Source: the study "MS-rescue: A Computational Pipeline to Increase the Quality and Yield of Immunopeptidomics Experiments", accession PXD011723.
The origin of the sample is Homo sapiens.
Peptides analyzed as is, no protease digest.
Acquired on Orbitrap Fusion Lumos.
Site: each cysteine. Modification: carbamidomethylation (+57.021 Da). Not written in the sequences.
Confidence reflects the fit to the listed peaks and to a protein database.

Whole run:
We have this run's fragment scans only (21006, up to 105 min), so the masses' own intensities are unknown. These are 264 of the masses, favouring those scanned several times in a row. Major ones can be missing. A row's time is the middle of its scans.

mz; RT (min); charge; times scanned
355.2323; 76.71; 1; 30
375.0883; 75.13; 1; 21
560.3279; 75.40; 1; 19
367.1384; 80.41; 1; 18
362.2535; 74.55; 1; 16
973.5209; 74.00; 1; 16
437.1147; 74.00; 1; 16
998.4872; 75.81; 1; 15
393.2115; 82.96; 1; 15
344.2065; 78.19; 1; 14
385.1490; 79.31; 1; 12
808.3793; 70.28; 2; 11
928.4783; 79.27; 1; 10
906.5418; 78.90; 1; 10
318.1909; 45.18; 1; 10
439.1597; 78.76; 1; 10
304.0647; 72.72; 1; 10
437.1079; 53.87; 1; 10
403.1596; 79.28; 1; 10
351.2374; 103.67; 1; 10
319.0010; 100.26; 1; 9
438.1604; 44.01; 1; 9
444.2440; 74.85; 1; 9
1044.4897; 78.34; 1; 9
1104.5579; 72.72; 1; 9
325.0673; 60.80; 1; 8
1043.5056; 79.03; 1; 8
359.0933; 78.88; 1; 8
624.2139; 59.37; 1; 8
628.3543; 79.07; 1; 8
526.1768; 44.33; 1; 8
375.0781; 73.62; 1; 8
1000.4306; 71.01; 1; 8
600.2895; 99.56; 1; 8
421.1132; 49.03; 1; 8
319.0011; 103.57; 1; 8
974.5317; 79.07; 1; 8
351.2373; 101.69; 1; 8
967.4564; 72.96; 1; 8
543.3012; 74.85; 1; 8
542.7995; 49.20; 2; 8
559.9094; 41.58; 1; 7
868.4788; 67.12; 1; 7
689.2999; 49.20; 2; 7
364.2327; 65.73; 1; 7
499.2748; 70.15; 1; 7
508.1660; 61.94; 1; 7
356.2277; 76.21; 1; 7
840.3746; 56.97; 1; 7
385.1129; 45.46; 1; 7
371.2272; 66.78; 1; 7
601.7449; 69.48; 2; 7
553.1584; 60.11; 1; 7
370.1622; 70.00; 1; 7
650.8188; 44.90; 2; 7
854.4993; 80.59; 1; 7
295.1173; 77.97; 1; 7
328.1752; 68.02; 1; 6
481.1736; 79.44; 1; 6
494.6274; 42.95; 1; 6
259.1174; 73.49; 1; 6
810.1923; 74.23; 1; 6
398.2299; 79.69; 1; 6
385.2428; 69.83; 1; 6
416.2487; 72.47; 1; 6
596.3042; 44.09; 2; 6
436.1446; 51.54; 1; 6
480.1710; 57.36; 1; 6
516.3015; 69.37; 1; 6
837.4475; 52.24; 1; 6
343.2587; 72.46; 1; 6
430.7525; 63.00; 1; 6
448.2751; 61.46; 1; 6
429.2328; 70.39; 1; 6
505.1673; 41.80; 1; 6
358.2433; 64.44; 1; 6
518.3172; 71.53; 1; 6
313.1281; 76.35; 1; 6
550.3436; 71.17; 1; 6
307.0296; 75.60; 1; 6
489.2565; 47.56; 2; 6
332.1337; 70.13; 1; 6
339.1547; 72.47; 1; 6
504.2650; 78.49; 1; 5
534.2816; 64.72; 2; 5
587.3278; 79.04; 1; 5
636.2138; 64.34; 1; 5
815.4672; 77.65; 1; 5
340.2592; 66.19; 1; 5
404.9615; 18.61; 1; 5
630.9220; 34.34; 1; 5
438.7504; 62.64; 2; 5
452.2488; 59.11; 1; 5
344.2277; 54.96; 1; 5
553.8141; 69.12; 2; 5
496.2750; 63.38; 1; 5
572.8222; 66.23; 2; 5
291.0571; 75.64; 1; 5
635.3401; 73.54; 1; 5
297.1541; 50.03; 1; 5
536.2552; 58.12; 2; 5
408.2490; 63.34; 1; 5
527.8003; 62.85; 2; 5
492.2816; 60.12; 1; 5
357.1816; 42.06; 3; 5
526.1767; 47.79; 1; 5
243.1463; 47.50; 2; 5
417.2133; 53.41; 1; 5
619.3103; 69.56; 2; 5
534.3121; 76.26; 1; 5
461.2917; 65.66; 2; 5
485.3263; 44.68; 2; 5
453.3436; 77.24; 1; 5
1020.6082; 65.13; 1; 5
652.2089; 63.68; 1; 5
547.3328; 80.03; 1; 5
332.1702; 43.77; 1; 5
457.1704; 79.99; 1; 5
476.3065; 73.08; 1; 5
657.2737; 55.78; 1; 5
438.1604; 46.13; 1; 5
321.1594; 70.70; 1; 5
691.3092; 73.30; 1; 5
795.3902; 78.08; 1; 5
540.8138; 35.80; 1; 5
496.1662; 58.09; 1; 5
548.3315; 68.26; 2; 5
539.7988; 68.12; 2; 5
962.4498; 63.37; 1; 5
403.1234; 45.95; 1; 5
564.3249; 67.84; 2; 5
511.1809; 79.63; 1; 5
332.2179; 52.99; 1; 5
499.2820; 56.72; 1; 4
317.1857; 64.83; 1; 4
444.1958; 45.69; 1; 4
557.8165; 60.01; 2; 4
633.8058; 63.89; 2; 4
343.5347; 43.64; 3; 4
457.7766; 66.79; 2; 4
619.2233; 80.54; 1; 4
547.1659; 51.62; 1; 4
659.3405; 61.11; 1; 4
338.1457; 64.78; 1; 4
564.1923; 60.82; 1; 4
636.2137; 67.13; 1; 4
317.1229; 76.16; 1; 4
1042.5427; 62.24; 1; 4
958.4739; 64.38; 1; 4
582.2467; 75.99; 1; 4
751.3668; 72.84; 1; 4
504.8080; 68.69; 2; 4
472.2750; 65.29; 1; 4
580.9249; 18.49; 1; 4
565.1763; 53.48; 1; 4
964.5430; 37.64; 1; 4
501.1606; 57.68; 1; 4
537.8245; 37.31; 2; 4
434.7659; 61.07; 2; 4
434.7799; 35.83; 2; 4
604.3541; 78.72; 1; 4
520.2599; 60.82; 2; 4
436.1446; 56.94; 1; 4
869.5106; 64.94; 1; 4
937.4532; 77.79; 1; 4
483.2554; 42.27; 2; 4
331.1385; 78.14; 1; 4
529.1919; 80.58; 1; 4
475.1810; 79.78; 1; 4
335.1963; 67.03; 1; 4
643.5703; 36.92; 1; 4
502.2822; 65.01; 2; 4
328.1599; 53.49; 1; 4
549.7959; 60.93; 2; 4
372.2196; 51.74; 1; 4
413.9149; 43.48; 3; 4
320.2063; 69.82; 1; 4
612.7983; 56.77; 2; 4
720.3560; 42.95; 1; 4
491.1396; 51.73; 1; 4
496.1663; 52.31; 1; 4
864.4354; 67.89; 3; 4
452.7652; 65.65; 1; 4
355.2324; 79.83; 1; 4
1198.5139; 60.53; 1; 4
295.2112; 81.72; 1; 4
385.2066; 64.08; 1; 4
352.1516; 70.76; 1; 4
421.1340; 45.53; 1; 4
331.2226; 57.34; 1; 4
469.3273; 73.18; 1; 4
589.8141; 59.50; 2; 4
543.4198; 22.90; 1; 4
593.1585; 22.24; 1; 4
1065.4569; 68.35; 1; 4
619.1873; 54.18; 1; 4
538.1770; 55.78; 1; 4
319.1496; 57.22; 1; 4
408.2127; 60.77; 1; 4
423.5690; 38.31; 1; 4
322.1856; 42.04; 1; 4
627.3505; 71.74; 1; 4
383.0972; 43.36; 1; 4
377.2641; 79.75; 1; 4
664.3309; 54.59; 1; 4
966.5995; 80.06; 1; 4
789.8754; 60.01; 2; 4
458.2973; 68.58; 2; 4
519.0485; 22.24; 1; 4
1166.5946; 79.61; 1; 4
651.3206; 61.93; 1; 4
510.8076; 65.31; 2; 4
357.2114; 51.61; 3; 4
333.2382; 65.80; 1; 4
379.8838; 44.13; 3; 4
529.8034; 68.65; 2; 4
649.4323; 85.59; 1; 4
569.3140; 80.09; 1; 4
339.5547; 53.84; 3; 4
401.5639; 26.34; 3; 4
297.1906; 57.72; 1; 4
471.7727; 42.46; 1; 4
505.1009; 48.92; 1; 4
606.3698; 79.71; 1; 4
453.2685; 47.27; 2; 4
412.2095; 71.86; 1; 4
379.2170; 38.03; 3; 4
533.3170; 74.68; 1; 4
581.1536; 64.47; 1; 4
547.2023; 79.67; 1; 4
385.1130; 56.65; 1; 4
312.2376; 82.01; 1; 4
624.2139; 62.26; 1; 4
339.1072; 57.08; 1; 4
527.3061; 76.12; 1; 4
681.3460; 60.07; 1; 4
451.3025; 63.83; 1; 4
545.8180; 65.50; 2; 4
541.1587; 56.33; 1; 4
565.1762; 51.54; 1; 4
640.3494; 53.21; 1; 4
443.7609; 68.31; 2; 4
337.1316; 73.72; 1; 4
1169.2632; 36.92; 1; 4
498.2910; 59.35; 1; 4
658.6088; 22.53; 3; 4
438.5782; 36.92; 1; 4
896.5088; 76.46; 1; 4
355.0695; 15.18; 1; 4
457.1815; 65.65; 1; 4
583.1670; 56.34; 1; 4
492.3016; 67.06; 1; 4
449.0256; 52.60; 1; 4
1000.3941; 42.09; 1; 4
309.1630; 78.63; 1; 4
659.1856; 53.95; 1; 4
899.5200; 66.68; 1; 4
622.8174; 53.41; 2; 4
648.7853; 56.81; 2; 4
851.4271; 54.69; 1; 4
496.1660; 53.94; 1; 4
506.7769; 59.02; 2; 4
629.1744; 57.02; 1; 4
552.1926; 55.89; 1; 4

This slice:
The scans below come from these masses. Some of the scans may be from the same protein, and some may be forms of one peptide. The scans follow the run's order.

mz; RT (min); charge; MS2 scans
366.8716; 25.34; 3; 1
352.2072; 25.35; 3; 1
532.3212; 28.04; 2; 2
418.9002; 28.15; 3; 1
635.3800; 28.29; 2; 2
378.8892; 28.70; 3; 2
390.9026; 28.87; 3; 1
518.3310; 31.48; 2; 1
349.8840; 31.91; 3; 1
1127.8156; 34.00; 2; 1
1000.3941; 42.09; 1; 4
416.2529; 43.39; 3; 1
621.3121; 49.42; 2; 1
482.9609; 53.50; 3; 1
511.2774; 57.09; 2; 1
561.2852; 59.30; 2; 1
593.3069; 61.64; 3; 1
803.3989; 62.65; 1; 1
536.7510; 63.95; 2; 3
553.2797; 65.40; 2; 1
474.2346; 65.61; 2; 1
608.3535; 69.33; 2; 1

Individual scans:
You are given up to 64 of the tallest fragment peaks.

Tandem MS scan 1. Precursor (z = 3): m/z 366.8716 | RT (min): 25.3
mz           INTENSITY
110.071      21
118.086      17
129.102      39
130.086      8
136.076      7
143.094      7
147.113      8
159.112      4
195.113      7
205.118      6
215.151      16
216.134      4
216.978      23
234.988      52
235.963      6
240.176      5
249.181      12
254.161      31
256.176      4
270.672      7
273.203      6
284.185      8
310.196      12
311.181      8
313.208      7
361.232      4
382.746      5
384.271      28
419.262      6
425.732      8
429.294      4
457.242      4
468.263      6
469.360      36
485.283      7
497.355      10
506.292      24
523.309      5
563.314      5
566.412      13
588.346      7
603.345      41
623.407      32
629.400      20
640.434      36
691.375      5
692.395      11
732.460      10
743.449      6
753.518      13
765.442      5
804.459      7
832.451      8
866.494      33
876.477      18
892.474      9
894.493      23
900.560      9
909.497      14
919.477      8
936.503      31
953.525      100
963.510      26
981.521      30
Assignments: 118.086 y(1), 205.118 y(2), 254.161 b(2), 311.181 b(3), 563.314 y(5), 691.375 y(6), 692.395 b(6), 866.494 a(8), 876.477 b(8)-H2O, 894.493 b(8), 953.525 a(9), 963.510 b(9)-H2O, 981.521 b(9)
Best hit: RPGPQRTTSV [99%]
Probable co-eluting peptide: RVKLPSGSKK, 3+, precursor 367.24. Ions: 147.113 y(1), 256.176 b(2), 384.271 b(3), 419.262 y(4), 497.355 b(4), 506.292 y(5), 603.345 y(6)

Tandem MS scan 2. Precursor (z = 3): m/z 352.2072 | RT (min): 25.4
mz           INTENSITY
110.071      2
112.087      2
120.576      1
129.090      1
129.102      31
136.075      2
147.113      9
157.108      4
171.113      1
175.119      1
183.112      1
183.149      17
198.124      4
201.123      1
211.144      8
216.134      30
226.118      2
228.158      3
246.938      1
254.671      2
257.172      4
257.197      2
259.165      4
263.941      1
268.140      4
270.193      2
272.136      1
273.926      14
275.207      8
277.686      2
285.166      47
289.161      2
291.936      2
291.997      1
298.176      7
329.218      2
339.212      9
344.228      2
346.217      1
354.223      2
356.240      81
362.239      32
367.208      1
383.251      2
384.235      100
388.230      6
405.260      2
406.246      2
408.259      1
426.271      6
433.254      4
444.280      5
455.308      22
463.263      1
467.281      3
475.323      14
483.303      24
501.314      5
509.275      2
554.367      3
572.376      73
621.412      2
Assignments: 129.102 b(2)++, 147.113 y(1), 171.113 y(3)++, 257.197 b(2), 277.686 b(5)++, 344.228 b(3), 554.367 b(5)
Best hit: KKSIPCPPK [40%]; another sequence or form [60%]
Probable co-eluting peptide: RQVVPISKK, 3+, precursor 352.23. Ions: 275.207 y(2), 285.166 b(2), 362.239 y(3), 384.235 b(3), 475.323 y(4), 483.303 b(4), 572.376 y(5)

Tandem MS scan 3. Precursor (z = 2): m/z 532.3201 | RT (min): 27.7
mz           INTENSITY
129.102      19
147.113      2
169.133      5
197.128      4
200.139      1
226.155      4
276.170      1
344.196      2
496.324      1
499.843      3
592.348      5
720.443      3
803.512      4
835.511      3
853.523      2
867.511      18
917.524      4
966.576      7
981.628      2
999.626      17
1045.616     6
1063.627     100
Assignments: 129.102 y(1)-H2O, 147.113 y(1), 169.133 a(2), 197.128 b(2), 344.196 b(3), 592.348 y(5), 720.443 y(6), 803.512 y(7)-CH4SO, 853.523 b(8)-CH4SO, 867.511 y(7), 917.524 b(8), 966.576 y(8), 1063.627 parent
Best hit: PVFKGIM[Oxidation]KK [99%]

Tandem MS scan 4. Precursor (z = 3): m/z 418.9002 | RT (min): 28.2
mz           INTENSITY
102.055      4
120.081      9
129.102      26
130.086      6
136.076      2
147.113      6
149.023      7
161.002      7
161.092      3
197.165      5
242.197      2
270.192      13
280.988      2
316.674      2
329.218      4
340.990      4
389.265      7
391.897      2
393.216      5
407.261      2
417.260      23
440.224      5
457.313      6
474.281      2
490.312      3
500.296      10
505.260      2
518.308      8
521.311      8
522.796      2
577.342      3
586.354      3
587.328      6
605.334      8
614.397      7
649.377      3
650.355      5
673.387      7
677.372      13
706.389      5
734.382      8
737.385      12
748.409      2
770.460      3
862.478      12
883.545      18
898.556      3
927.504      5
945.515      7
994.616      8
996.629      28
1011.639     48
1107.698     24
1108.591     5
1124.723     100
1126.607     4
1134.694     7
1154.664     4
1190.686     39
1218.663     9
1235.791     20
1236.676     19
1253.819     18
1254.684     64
Assignments: 102.055 immonium E, 120.081 immonium F, 129.102 y(1)-H2O, 130.086 y(1)-NH3, 147.113 y(1), 242.197 a(2), 270.192 b(2), 316.674 y(5)-H2O++, 329.218 y(3)-CH4SO, 389.265 a(3), 393.216 y(3), 417.260 b(3), 457.313 y(4)-CH4SO, 490.312 a(4), 500.296 b(4)-H2O, 505.260 b(8)++, 518.308 b(4), 521.311 y(4), 577.342 a(5), 586.354 y(5)-CH4SO, 587.328 b(5)-H2O, 605.334 b(5), 650.355 y(5), 673.387 y(6)-CH4SO, 706.389 a(6), 734.382 b(6), 737.385 y(6), 862.478 b(7), 945.515 b(8)-CH4SO, 1254.684 parent
Best hit: RLFTSEKM[Oxidation]VK [99%]

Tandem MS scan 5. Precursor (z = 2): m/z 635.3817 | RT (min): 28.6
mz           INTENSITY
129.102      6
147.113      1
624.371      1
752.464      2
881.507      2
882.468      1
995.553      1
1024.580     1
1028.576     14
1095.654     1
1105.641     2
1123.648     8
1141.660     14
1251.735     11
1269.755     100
Assignments: 129.102 y(1)-H2O, 147.113 y(1), 624.371 y(5), 752.464 y(6), 881.507 y(7), 1024.580 b(8), 1028.576 y(8), 1095.654 a(9), 1105.641 b(9)-H2O, 1123.648 b(9), 1141.660 y(9), 1269.755 parent
Best hit: KLFEKKYSVK [99%]

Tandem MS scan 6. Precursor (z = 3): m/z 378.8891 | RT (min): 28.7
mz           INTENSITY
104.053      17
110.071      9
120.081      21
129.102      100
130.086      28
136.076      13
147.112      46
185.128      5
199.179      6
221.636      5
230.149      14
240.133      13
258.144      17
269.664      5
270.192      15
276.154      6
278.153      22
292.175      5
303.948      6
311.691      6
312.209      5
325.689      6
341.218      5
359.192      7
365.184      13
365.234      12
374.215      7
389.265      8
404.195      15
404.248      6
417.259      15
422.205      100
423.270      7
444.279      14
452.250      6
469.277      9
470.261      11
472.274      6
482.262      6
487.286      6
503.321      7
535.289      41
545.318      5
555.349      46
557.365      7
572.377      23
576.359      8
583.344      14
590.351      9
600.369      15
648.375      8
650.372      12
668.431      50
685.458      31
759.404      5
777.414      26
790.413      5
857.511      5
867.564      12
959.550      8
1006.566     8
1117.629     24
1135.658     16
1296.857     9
Assignments: 104.053 immonium M, 129.102 y(1)-H2O, 130.086 y(1)-NH3, 147.112 y(1), 230.149 b(2), 240.133 int KE-H2O, 258.144 int KE, 278.153 y(2), 292.175 b(5)-NH3++, 341.218 b(3)-NH3, 359.192 int TKE, 365.184 y(3), 404.195 y(4)-H2O, 422.205 y(4), 469.277 b(4)-H2O, 470.261 b(4)-NH3, 472.274 int TKEL, 487.286 b(4), 535.289 y(5), 572.377 a(5), 583.344 b(5)-NH3, 600.369 b(5), 648.375 y(6), 759.404 y(7)-H2O, 777.414 y(7), 857.511 b(8), 1006.566 y(9)
Best hit: KTKELIGSMK [99%]

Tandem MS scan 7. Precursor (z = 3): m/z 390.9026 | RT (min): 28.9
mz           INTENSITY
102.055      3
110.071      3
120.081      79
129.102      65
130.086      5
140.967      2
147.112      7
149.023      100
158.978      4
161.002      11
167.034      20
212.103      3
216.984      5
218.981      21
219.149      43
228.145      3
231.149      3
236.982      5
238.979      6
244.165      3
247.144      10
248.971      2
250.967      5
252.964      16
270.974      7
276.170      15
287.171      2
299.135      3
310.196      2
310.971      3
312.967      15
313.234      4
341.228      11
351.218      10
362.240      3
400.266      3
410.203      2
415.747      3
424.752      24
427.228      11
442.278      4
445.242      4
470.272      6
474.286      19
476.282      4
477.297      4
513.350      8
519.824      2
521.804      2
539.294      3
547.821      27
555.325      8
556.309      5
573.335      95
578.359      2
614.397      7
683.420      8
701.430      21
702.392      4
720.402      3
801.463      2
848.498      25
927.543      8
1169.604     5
Assignments: none
Best hit: no confident match

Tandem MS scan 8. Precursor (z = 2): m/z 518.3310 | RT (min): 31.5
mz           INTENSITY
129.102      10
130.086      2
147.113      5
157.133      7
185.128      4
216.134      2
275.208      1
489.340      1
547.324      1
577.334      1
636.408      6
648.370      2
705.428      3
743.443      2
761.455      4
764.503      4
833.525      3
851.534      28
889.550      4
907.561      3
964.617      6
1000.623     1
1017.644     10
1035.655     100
Assignments: 129.102 y(1)-H2O, 130.086 y(1)-NH3, 147.113 y(1), 157.133 a(2), 185.128 b(2), 275.208 y(2), 489.340 y(4), 547.324 b(5), 636.408 y(5), 648.370 b(6), 743.443 b(7)-H2O, 761.455 b(7), 764.503 y(6), 833.525 y(7)-H2O, 851.534 y(7), 889.550 b(8), 964.617 y(8), 1035.655 parent
Best hit: ALSKFTLKK [99%]

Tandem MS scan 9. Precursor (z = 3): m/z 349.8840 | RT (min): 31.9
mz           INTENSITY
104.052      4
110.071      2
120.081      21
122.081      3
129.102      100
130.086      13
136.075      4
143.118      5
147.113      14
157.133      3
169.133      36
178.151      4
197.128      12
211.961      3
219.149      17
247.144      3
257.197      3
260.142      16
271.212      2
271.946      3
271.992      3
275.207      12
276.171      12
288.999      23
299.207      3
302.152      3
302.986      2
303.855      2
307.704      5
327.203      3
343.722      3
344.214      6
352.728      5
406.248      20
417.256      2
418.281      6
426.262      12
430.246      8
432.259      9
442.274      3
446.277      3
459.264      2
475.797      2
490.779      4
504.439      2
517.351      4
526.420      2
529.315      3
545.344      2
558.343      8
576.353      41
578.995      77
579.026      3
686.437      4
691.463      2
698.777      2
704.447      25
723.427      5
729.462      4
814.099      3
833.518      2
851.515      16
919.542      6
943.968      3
Compared with scan 3, the neutral mass is about 16.00 Da lighter. The peaks in common include that scan's b(2) and y(1). Moved by the same mass: that scan's y(5) to 576.353, y(6) to 704.447, y(7) to 851.515.
Assignments: 104.052 immonium M, 120.081 immonium F, 129.102 y(1)-H2O, 130.086 y(1)-NH3, 147.113 y(1), 169.133 a(2), 197.128 b(2), 257.197 y(2)-H2O, 275.207 y(2), 299.207 int KGI, 302.152 int GIM, 352.728 y(6)++, 406.248 y(3), 426.262 y(7)++, 430.246 int KGIM, 432.259 int VFKG, 446.277 int FKGI, 475.797 y(8)++, 529.315 b(5), 576.353 y(5), 704.447 y(6), 851.515 y(7)
Best hit: PVFKGIMKK [99%]

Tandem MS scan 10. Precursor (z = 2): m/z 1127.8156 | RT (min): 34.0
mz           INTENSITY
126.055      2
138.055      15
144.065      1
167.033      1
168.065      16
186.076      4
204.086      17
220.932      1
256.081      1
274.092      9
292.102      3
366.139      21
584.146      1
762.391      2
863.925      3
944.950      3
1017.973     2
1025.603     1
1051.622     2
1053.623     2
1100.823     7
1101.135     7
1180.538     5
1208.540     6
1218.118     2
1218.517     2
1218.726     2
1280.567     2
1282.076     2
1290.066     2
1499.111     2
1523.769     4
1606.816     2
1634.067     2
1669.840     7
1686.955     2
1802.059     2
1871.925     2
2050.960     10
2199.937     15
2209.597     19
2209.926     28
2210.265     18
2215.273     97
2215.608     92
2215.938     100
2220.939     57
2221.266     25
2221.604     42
Assignments: none
Best hit: unassigned

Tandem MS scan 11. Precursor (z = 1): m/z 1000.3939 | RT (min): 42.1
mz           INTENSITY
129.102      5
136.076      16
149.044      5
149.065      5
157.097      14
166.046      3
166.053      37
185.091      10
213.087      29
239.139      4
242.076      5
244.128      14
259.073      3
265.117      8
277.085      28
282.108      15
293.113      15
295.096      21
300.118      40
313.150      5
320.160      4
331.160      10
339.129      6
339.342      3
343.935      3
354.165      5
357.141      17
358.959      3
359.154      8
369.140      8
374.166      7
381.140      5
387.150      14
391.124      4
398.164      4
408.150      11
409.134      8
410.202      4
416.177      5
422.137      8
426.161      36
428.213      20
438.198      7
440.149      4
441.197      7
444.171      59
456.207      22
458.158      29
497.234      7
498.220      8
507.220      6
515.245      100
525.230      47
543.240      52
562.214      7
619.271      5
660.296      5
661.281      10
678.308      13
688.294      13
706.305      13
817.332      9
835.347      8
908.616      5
Assignments: 136.076 immonium Y, 157.097 a(2), 166.053 y(1), 185.091 b(2), 213.087 int PD, 244.128 int SGV, 265.117 int YE-CO, 277.085 y(2)-H2O, 293.113 int YE, 295.096 y(2), 300.118 b(3), 320.160 int GVY, 357.141 int PDSG, 359.154 a(4), 369.140 b(4)-H2O, 387.150 b(4), 416.177 a(5), 426.161 b(5)-H2O, 440.149 y(3)-H2O, 444.171 b(5), 456.207 int PDSGV, 458.158 y(3), 515.245 a(6), 525.230 b(6)-H2O, 543.240 b(6), 619.271 int PDSGVY, 678.308 a(7), 688.294 b(7)-H2O, 706.305 b(7), 817.332 b(8)-H2O, 835.347 b(8)
Best hit: SPDSGVYEM[Oxidation] [99%]

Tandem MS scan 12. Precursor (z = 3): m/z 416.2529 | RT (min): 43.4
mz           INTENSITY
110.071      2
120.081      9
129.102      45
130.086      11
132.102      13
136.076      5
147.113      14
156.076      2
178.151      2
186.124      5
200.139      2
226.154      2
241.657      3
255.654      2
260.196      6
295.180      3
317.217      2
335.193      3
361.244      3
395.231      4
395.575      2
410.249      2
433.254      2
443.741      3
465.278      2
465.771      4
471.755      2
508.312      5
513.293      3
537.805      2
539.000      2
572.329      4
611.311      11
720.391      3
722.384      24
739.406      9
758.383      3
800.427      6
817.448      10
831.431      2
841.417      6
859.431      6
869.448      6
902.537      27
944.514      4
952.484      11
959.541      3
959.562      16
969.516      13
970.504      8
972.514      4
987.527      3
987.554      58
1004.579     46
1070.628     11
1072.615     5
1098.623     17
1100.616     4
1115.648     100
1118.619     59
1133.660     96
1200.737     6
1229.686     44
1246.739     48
Assignments: 132.102 y(1), 136.076 immonium Y, 260.196 y(2), 295.180 b(4)++, 317.217 y(3), 335.193 b(5)-NH3++, 410.249 parent-H2O+++, 433.254 b(3), 465.771 b(7)++, 572.329 b(4)-NH3, 800.427 b(6)-NH3, 817.448 b(6), 959.562 a(8), 987.554 b(8), 1098.623 b(9)-NH3, 1115.648 b(9), 1246.739 parent
Best hit: RIYRPMIGKL [99%]

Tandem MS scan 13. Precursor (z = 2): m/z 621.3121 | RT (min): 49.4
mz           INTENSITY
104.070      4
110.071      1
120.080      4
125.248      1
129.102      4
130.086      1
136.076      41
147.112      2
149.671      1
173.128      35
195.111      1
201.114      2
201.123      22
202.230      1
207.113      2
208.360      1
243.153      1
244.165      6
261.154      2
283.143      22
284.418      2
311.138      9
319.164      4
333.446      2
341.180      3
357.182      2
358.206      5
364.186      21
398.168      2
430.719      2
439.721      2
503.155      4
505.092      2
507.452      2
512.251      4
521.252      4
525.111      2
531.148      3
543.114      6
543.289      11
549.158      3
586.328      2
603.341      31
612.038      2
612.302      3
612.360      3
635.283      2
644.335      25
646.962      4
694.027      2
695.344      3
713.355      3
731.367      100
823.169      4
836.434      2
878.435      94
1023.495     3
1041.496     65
Assignments: 120.080 immonium F, 129.102 y(1)-H2O, 130.086 y(1)-NH3, 136.076 immonium Y, 147.112 y(1), 173.128 a(2), 201.123 b(2), 244.165 y(2), 283.143 int YF-CO, 311.138 int YF, 341.180 y(3)-NH3, 357.182 y(7)-H2O++, 358.206 y(3), 364.186 b(3), 398.168 int YFS, 430.719 y(8)-H2O++, 439.721 y(8)++, 512.251 y(9)-H2O++, 521.252 y(9)++, 543.289 y(5), 612.302 parent-H2O++, 644.335 y(6), 713.355 y(7)-H2O, 731.367 y(7), 878.435 y(8), 1023.495 y(9)-H2O, 1041.496 y(9)
Best hit: SLYFSTGQNPK [99%]

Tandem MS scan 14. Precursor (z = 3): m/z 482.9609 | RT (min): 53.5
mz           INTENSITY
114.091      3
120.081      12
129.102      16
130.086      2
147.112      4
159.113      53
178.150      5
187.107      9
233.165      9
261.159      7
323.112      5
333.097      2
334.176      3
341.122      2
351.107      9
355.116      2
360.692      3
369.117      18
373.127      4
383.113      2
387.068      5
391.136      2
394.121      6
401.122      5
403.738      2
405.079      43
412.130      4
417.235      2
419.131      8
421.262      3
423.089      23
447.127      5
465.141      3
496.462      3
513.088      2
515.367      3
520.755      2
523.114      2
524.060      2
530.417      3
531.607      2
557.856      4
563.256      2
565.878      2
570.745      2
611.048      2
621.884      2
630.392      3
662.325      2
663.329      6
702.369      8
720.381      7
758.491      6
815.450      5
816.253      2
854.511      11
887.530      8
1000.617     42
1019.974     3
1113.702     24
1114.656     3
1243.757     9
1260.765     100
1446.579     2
Assignments: 120.081 immonium F, 129.102 y(1)-H2O, 130.086 y(1)-NH3, 147.112 y(1), 159.113 a(2), 187.107 b(2), 233.165 int FL-CO, 261.159 int FL, 334.176 b(3), 515.367 y(4), 621.884 y(10)-H2O++, 630.392 y(5), 758.491 y(6), 887.530 y(7), 1000.617 y(8), 1113.702 y(9), 1260.765 y(10)
Best hit: SVFLLEKDRLVK [99%]

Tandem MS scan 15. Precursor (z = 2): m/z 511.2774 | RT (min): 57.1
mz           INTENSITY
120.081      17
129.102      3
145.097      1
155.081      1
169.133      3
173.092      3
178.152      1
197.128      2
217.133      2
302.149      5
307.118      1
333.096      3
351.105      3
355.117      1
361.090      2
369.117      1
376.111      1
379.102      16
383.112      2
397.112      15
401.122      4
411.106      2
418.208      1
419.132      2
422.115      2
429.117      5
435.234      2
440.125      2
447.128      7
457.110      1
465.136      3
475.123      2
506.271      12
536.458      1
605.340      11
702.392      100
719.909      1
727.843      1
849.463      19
Assignments: 120.081 immonium F, 145.097 a(2), 155.081 b(2)-H2O, 169.133 int PV-CO, 173.092 b(2), 197.128 int PV, 302.149 b(3)-H2O, 418.208 y(3)-NH3, 435.234 y(3), 506.271 y(4), 605.340 y(5), 702.392 y(6), 849.463 y(7)
Best hit: ATFPVAPRY [99%]

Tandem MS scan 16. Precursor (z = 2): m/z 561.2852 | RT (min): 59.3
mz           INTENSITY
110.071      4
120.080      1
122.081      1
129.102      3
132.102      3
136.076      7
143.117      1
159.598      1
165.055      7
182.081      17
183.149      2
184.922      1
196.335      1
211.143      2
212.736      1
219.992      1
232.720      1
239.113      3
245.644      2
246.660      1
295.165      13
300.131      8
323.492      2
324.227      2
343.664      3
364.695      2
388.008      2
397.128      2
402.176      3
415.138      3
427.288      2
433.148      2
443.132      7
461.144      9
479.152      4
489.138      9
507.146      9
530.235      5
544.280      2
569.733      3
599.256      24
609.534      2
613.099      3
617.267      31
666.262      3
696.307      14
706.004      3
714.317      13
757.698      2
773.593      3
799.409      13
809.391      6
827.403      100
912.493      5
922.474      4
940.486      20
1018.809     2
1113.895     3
Assignments: 110.071 immonium H, 136.076 immonium Y, 182.081 y(1), 183.149 int PL-CO, 211.143 int PL, 239.113 b(2), 295.165 y(2), 300.131 b(5)-H2O++, 324.227 int PLL, 402.176 b(3), 530.235 b(4), 599.256 b(5)-H2O, 617.267 b(5), 696.307 b(6)-H2O, 714.317 b(6), 799.409 a(7), 809.391 b(7)-H2O, 827.403 b(7), 912.493 a(8), 922.474 b(8)-H2O, 940.486 b(8)
Best hit: HTYQSPLLY [99%]

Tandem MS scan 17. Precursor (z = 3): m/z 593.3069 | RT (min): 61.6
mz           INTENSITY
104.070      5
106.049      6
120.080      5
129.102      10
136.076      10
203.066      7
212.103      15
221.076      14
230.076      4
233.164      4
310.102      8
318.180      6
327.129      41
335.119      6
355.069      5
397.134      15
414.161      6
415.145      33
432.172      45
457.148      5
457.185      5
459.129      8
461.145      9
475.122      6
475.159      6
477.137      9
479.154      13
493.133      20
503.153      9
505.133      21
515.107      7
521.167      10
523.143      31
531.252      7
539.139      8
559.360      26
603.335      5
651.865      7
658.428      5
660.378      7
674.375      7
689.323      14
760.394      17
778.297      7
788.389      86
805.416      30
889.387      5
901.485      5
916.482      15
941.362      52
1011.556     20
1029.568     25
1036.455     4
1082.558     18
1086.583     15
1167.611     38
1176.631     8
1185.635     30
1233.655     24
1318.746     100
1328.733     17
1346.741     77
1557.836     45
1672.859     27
Assignments: 106.049 y(1), 120.080 immonium F, 203.066 y(2)-H2O, 212.103 int PN, 221.076 y(2), 230.076 int ND, 318.180 int LFG, 327.129 int PND, 335.119 y(3), 414.161 y(4)-H2O, 415.145 y(4)-NH3, 432.172 y(4), 531.252 b(5), 689.323 b(7), 760.394 a(8), 788.389 b(8), 916.482 b(9), 1011.556 b(10)-H2O, 1029.568 b(10), 1176.631 b(11), 1233.655 b(12), 1318.746 a(13), 1328.733 b(13)-H2O, 1346.741 b(13), 1557.836 b(15), 1672.859 b(16)
Best hit: SSREAGTVKLFGLPNDS [99%]

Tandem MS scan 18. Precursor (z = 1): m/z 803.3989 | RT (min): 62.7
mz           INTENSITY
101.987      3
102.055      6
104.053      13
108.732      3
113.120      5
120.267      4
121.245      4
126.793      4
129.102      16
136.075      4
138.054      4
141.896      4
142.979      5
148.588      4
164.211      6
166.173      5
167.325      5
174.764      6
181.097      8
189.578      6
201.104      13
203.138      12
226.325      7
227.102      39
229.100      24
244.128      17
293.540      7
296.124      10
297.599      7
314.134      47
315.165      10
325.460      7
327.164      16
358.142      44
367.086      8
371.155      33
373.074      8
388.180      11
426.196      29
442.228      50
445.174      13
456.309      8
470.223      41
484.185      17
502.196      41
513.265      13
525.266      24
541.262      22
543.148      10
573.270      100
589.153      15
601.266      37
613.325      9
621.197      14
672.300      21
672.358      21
Assignments: 102.055 immonium E, 104.053 immonium M, 201.104 a(2), 203.138 y(2), 229.100 b(2), 244.128 int SGV, 296.124 int PES-H2O, 314.134 int PES, 315.165 int SGVA, 358.142 b(3), 371.155 int PESG, 445.174 b(4), 470.223 int PESGV, 484.185 b(5)-H2O, 502.196 b(5), 541.262 int PESGVA, 573.270 a(6), 601.266 b(6), 672.300 b(7), 672.358 y(7)
Best hit: MPESGVAL [99%]

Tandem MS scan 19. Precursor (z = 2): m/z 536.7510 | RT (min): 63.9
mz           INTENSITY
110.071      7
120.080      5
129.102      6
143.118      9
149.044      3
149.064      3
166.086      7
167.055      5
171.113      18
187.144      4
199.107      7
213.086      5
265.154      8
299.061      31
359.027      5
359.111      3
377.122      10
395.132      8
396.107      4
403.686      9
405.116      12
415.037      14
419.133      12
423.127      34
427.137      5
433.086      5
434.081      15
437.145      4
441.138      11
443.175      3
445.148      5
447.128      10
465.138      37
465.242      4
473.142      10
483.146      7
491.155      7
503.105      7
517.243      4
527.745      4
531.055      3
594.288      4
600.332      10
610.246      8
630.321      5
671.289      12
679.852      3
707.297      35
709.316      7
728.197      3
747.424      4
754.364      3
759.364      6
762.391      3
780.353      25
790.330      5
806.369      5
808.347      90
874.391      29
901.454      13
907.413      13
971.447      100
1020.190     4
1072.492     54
Assignments: 110.071 immonium H, 120.080 immonium F, 166.086 y(1), 171.113 a(2), 199.107 b(2), 265.154 y(2), 443.175 b(4), 465.242 int IDHV, 517.243 y(4), 527.745 parent-H2O++, 630.321 y(5), 671.289 b(6), 707.297 int PDEIDH, 759.364 y(6), 780.353 a(7), 790.330 b(7)-H2O, 808.347 b(7), 874.391 y(7), 907.413 b(8), 971.447 y(8), 1072.492 parent
Best hit: TPDEIDHVF [99%]

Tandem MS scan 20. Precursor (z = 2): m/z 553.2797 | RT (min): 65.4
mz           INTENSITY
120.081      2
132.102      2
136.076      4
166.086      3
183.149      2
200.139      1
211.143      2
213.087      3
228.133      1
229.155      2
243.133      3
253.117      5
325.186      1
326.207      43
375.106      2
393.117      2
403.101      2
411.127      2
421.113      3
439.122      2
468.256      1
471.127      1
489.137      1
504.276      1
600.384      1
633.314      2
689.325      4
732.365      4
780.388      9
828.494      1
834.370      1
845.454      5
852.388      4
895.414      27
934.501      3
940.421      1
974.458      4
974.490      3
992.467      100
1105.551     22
Assignments: 120.081 immonium F, 132.102 y(1), 183.149 a(2), 211.143 b(2), 213.087 int PD, 504.276 y(4), 633.314 y(5), 780.388 y(6), 895.414 y(7), 974.458 b(8), 992.467 y(8), 1105.551 parent
Best hit: LPDFERESL [99%]

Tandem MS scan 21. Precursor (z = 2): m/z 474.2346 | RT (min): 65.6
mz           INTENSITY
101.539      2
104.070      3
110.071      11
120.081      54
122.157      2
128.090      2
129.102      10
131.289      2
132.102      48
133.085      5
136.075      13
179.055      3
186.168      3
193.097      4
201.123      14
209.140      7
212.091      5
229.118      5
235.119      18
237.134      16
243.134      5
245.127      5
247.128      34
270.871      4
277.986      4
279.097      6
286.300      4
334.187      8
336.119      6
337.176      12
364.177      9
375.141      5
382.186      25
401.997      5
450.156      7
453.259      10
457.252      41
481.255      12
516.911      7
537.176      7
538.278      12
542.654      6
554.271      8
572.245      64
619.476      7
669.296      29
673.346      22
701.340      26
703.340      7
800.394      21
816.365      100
Assignments: 110.071 immonium H, 120.081 immonium F, 132.102 y(1), 136.075 immonium Y, 209.140 int HV-CO, 229.118 y(2)-H2O, 235.119 int PH, 237.134 int HV, 245.127 b(2), 247.128 y(2), 279.097 int YD, 334.187 int PHV, 336.119 int GYD, 364.177 b(3)-H2O, 382.186 b(3), 453.259 a(4), 481.255 b(4), 538.278 b(5), 554.271 int PHVGY, 669.296 int PHVGYD, 673.346 a(6), 701.340 b(6), 703.340 y(6), 800.394 y(7), 816.365 b(7)
Best hit: FPHVGYDL [99%]

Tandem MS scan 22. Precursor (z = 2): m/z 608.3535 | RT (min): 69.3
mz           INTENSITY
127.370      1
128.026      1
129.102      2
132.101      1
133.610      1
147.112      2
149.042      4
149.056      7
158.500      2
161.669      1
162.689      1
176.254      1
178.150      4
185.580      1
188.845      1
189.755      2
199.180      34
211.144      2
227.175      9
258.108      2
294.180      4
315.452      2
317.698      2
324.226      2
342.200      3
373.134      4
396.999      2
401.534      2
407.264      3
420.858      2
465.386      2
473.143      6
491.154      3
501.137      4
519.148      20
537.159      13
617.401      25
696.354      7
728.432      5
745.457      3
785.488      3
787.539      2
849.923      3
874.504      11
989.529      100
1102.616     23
Assignments: 129.102 y(1)-H2O, 147.112 y(1), 199.180 a(2), 211.144 int PL, 227.175 b(2), 258.108 int EQ, 294.180 y(2), 324.226 int PLI, 342.200 b(3), 373.134 int DEQ, 407.264 y(3), 617.401 y(5), 696.354 b(6), 728.432 y(6)-NH3, 745.457 y(6), 874.504 y(7), 989.529 y(8), 1102.616 y(9)
Best hit: IIDEQPLIFK [99%]

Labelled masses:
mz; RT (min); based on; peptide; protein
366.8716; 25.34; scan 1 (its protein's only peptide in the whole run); RPGPQRTTSV; DTX1 (rests on one peptide)
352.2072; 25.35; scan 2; KKSIPCPPK (only a guess); ATAD5, if the peptide is right
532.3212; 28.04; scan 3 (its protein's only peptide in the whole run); PVFKGIM[Oxidation]KK; DDX54 (rests on one peptide)
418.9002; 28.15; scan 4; RLFTSEKM[Oxidation]VK; ASPM
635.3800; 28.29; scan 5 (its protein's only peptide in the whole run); KLFEKKYSVK; TAF1B (rests on one peptide)
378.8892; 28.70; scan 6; KTKELIGSMK; UTP18
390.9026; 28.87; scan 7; unknown; -
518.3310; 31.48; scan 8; ALSKFTLKK; ASPM
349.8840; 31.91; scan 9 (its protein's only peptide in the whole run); PVFKGIMKK; DDX54 (rests on one peptide)
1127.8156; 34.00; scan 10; unknown; -
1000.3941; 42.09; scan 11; SPDSGVYEM[Oxidation]; PARP14
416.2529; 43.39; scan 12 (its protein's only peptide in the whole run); RIYRPMIGKL; RNASEL (rests on one peptide)
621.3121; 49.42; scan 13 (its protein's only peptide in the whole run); SLYFSTGQNPK; TTC5 (rests on one peptide)
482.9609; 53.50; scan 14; SVFLLEKDRLVK; THOC3
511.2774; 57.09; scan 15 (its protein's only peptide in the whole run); ATFPVAPRY; DHX37 (rests on one peptide)
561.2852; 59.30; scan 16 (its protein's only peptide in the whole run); HTYQSPLLY; CENPM (rests on one peptide)
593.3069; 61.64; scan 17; SSREAGTVKLFGLPNDS; THOC3
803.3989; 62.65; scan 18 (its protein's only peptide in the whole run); MPESGVAL; MFN1 (rests on one peptide)
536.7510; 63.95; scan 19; TPDEIDHVF; PARP14
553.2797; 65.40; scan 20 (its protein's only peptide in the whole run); LPDFERESL; HERC1 (rests on one peptide)
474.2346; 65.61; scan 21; FPHVGYDL; BOP1
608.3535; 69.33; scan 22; IIDEQPLIFK; LIMS1

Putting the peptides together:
- Scans 4 and 8: 2 peptides of Abnormal spindle-like microcephaly-associated protein (ASPM, Q8IZT6). These scans cover residues 771-780 and 881-889 of its 3477 residues.
- Scans 11 and 19: 2 peptides of Protein mono-ADP-ribosyltransferase PARP14 (PARP14, Q460N5). These scans cover residues 92-100 and 1214-1222 of its 1801 residues.
- Scans 14 and 17: 2 peptides of THO complex subunit 3 (THOC3, Q96J01). These scans cover residues 80-91 and 335-351 of its 351 residues.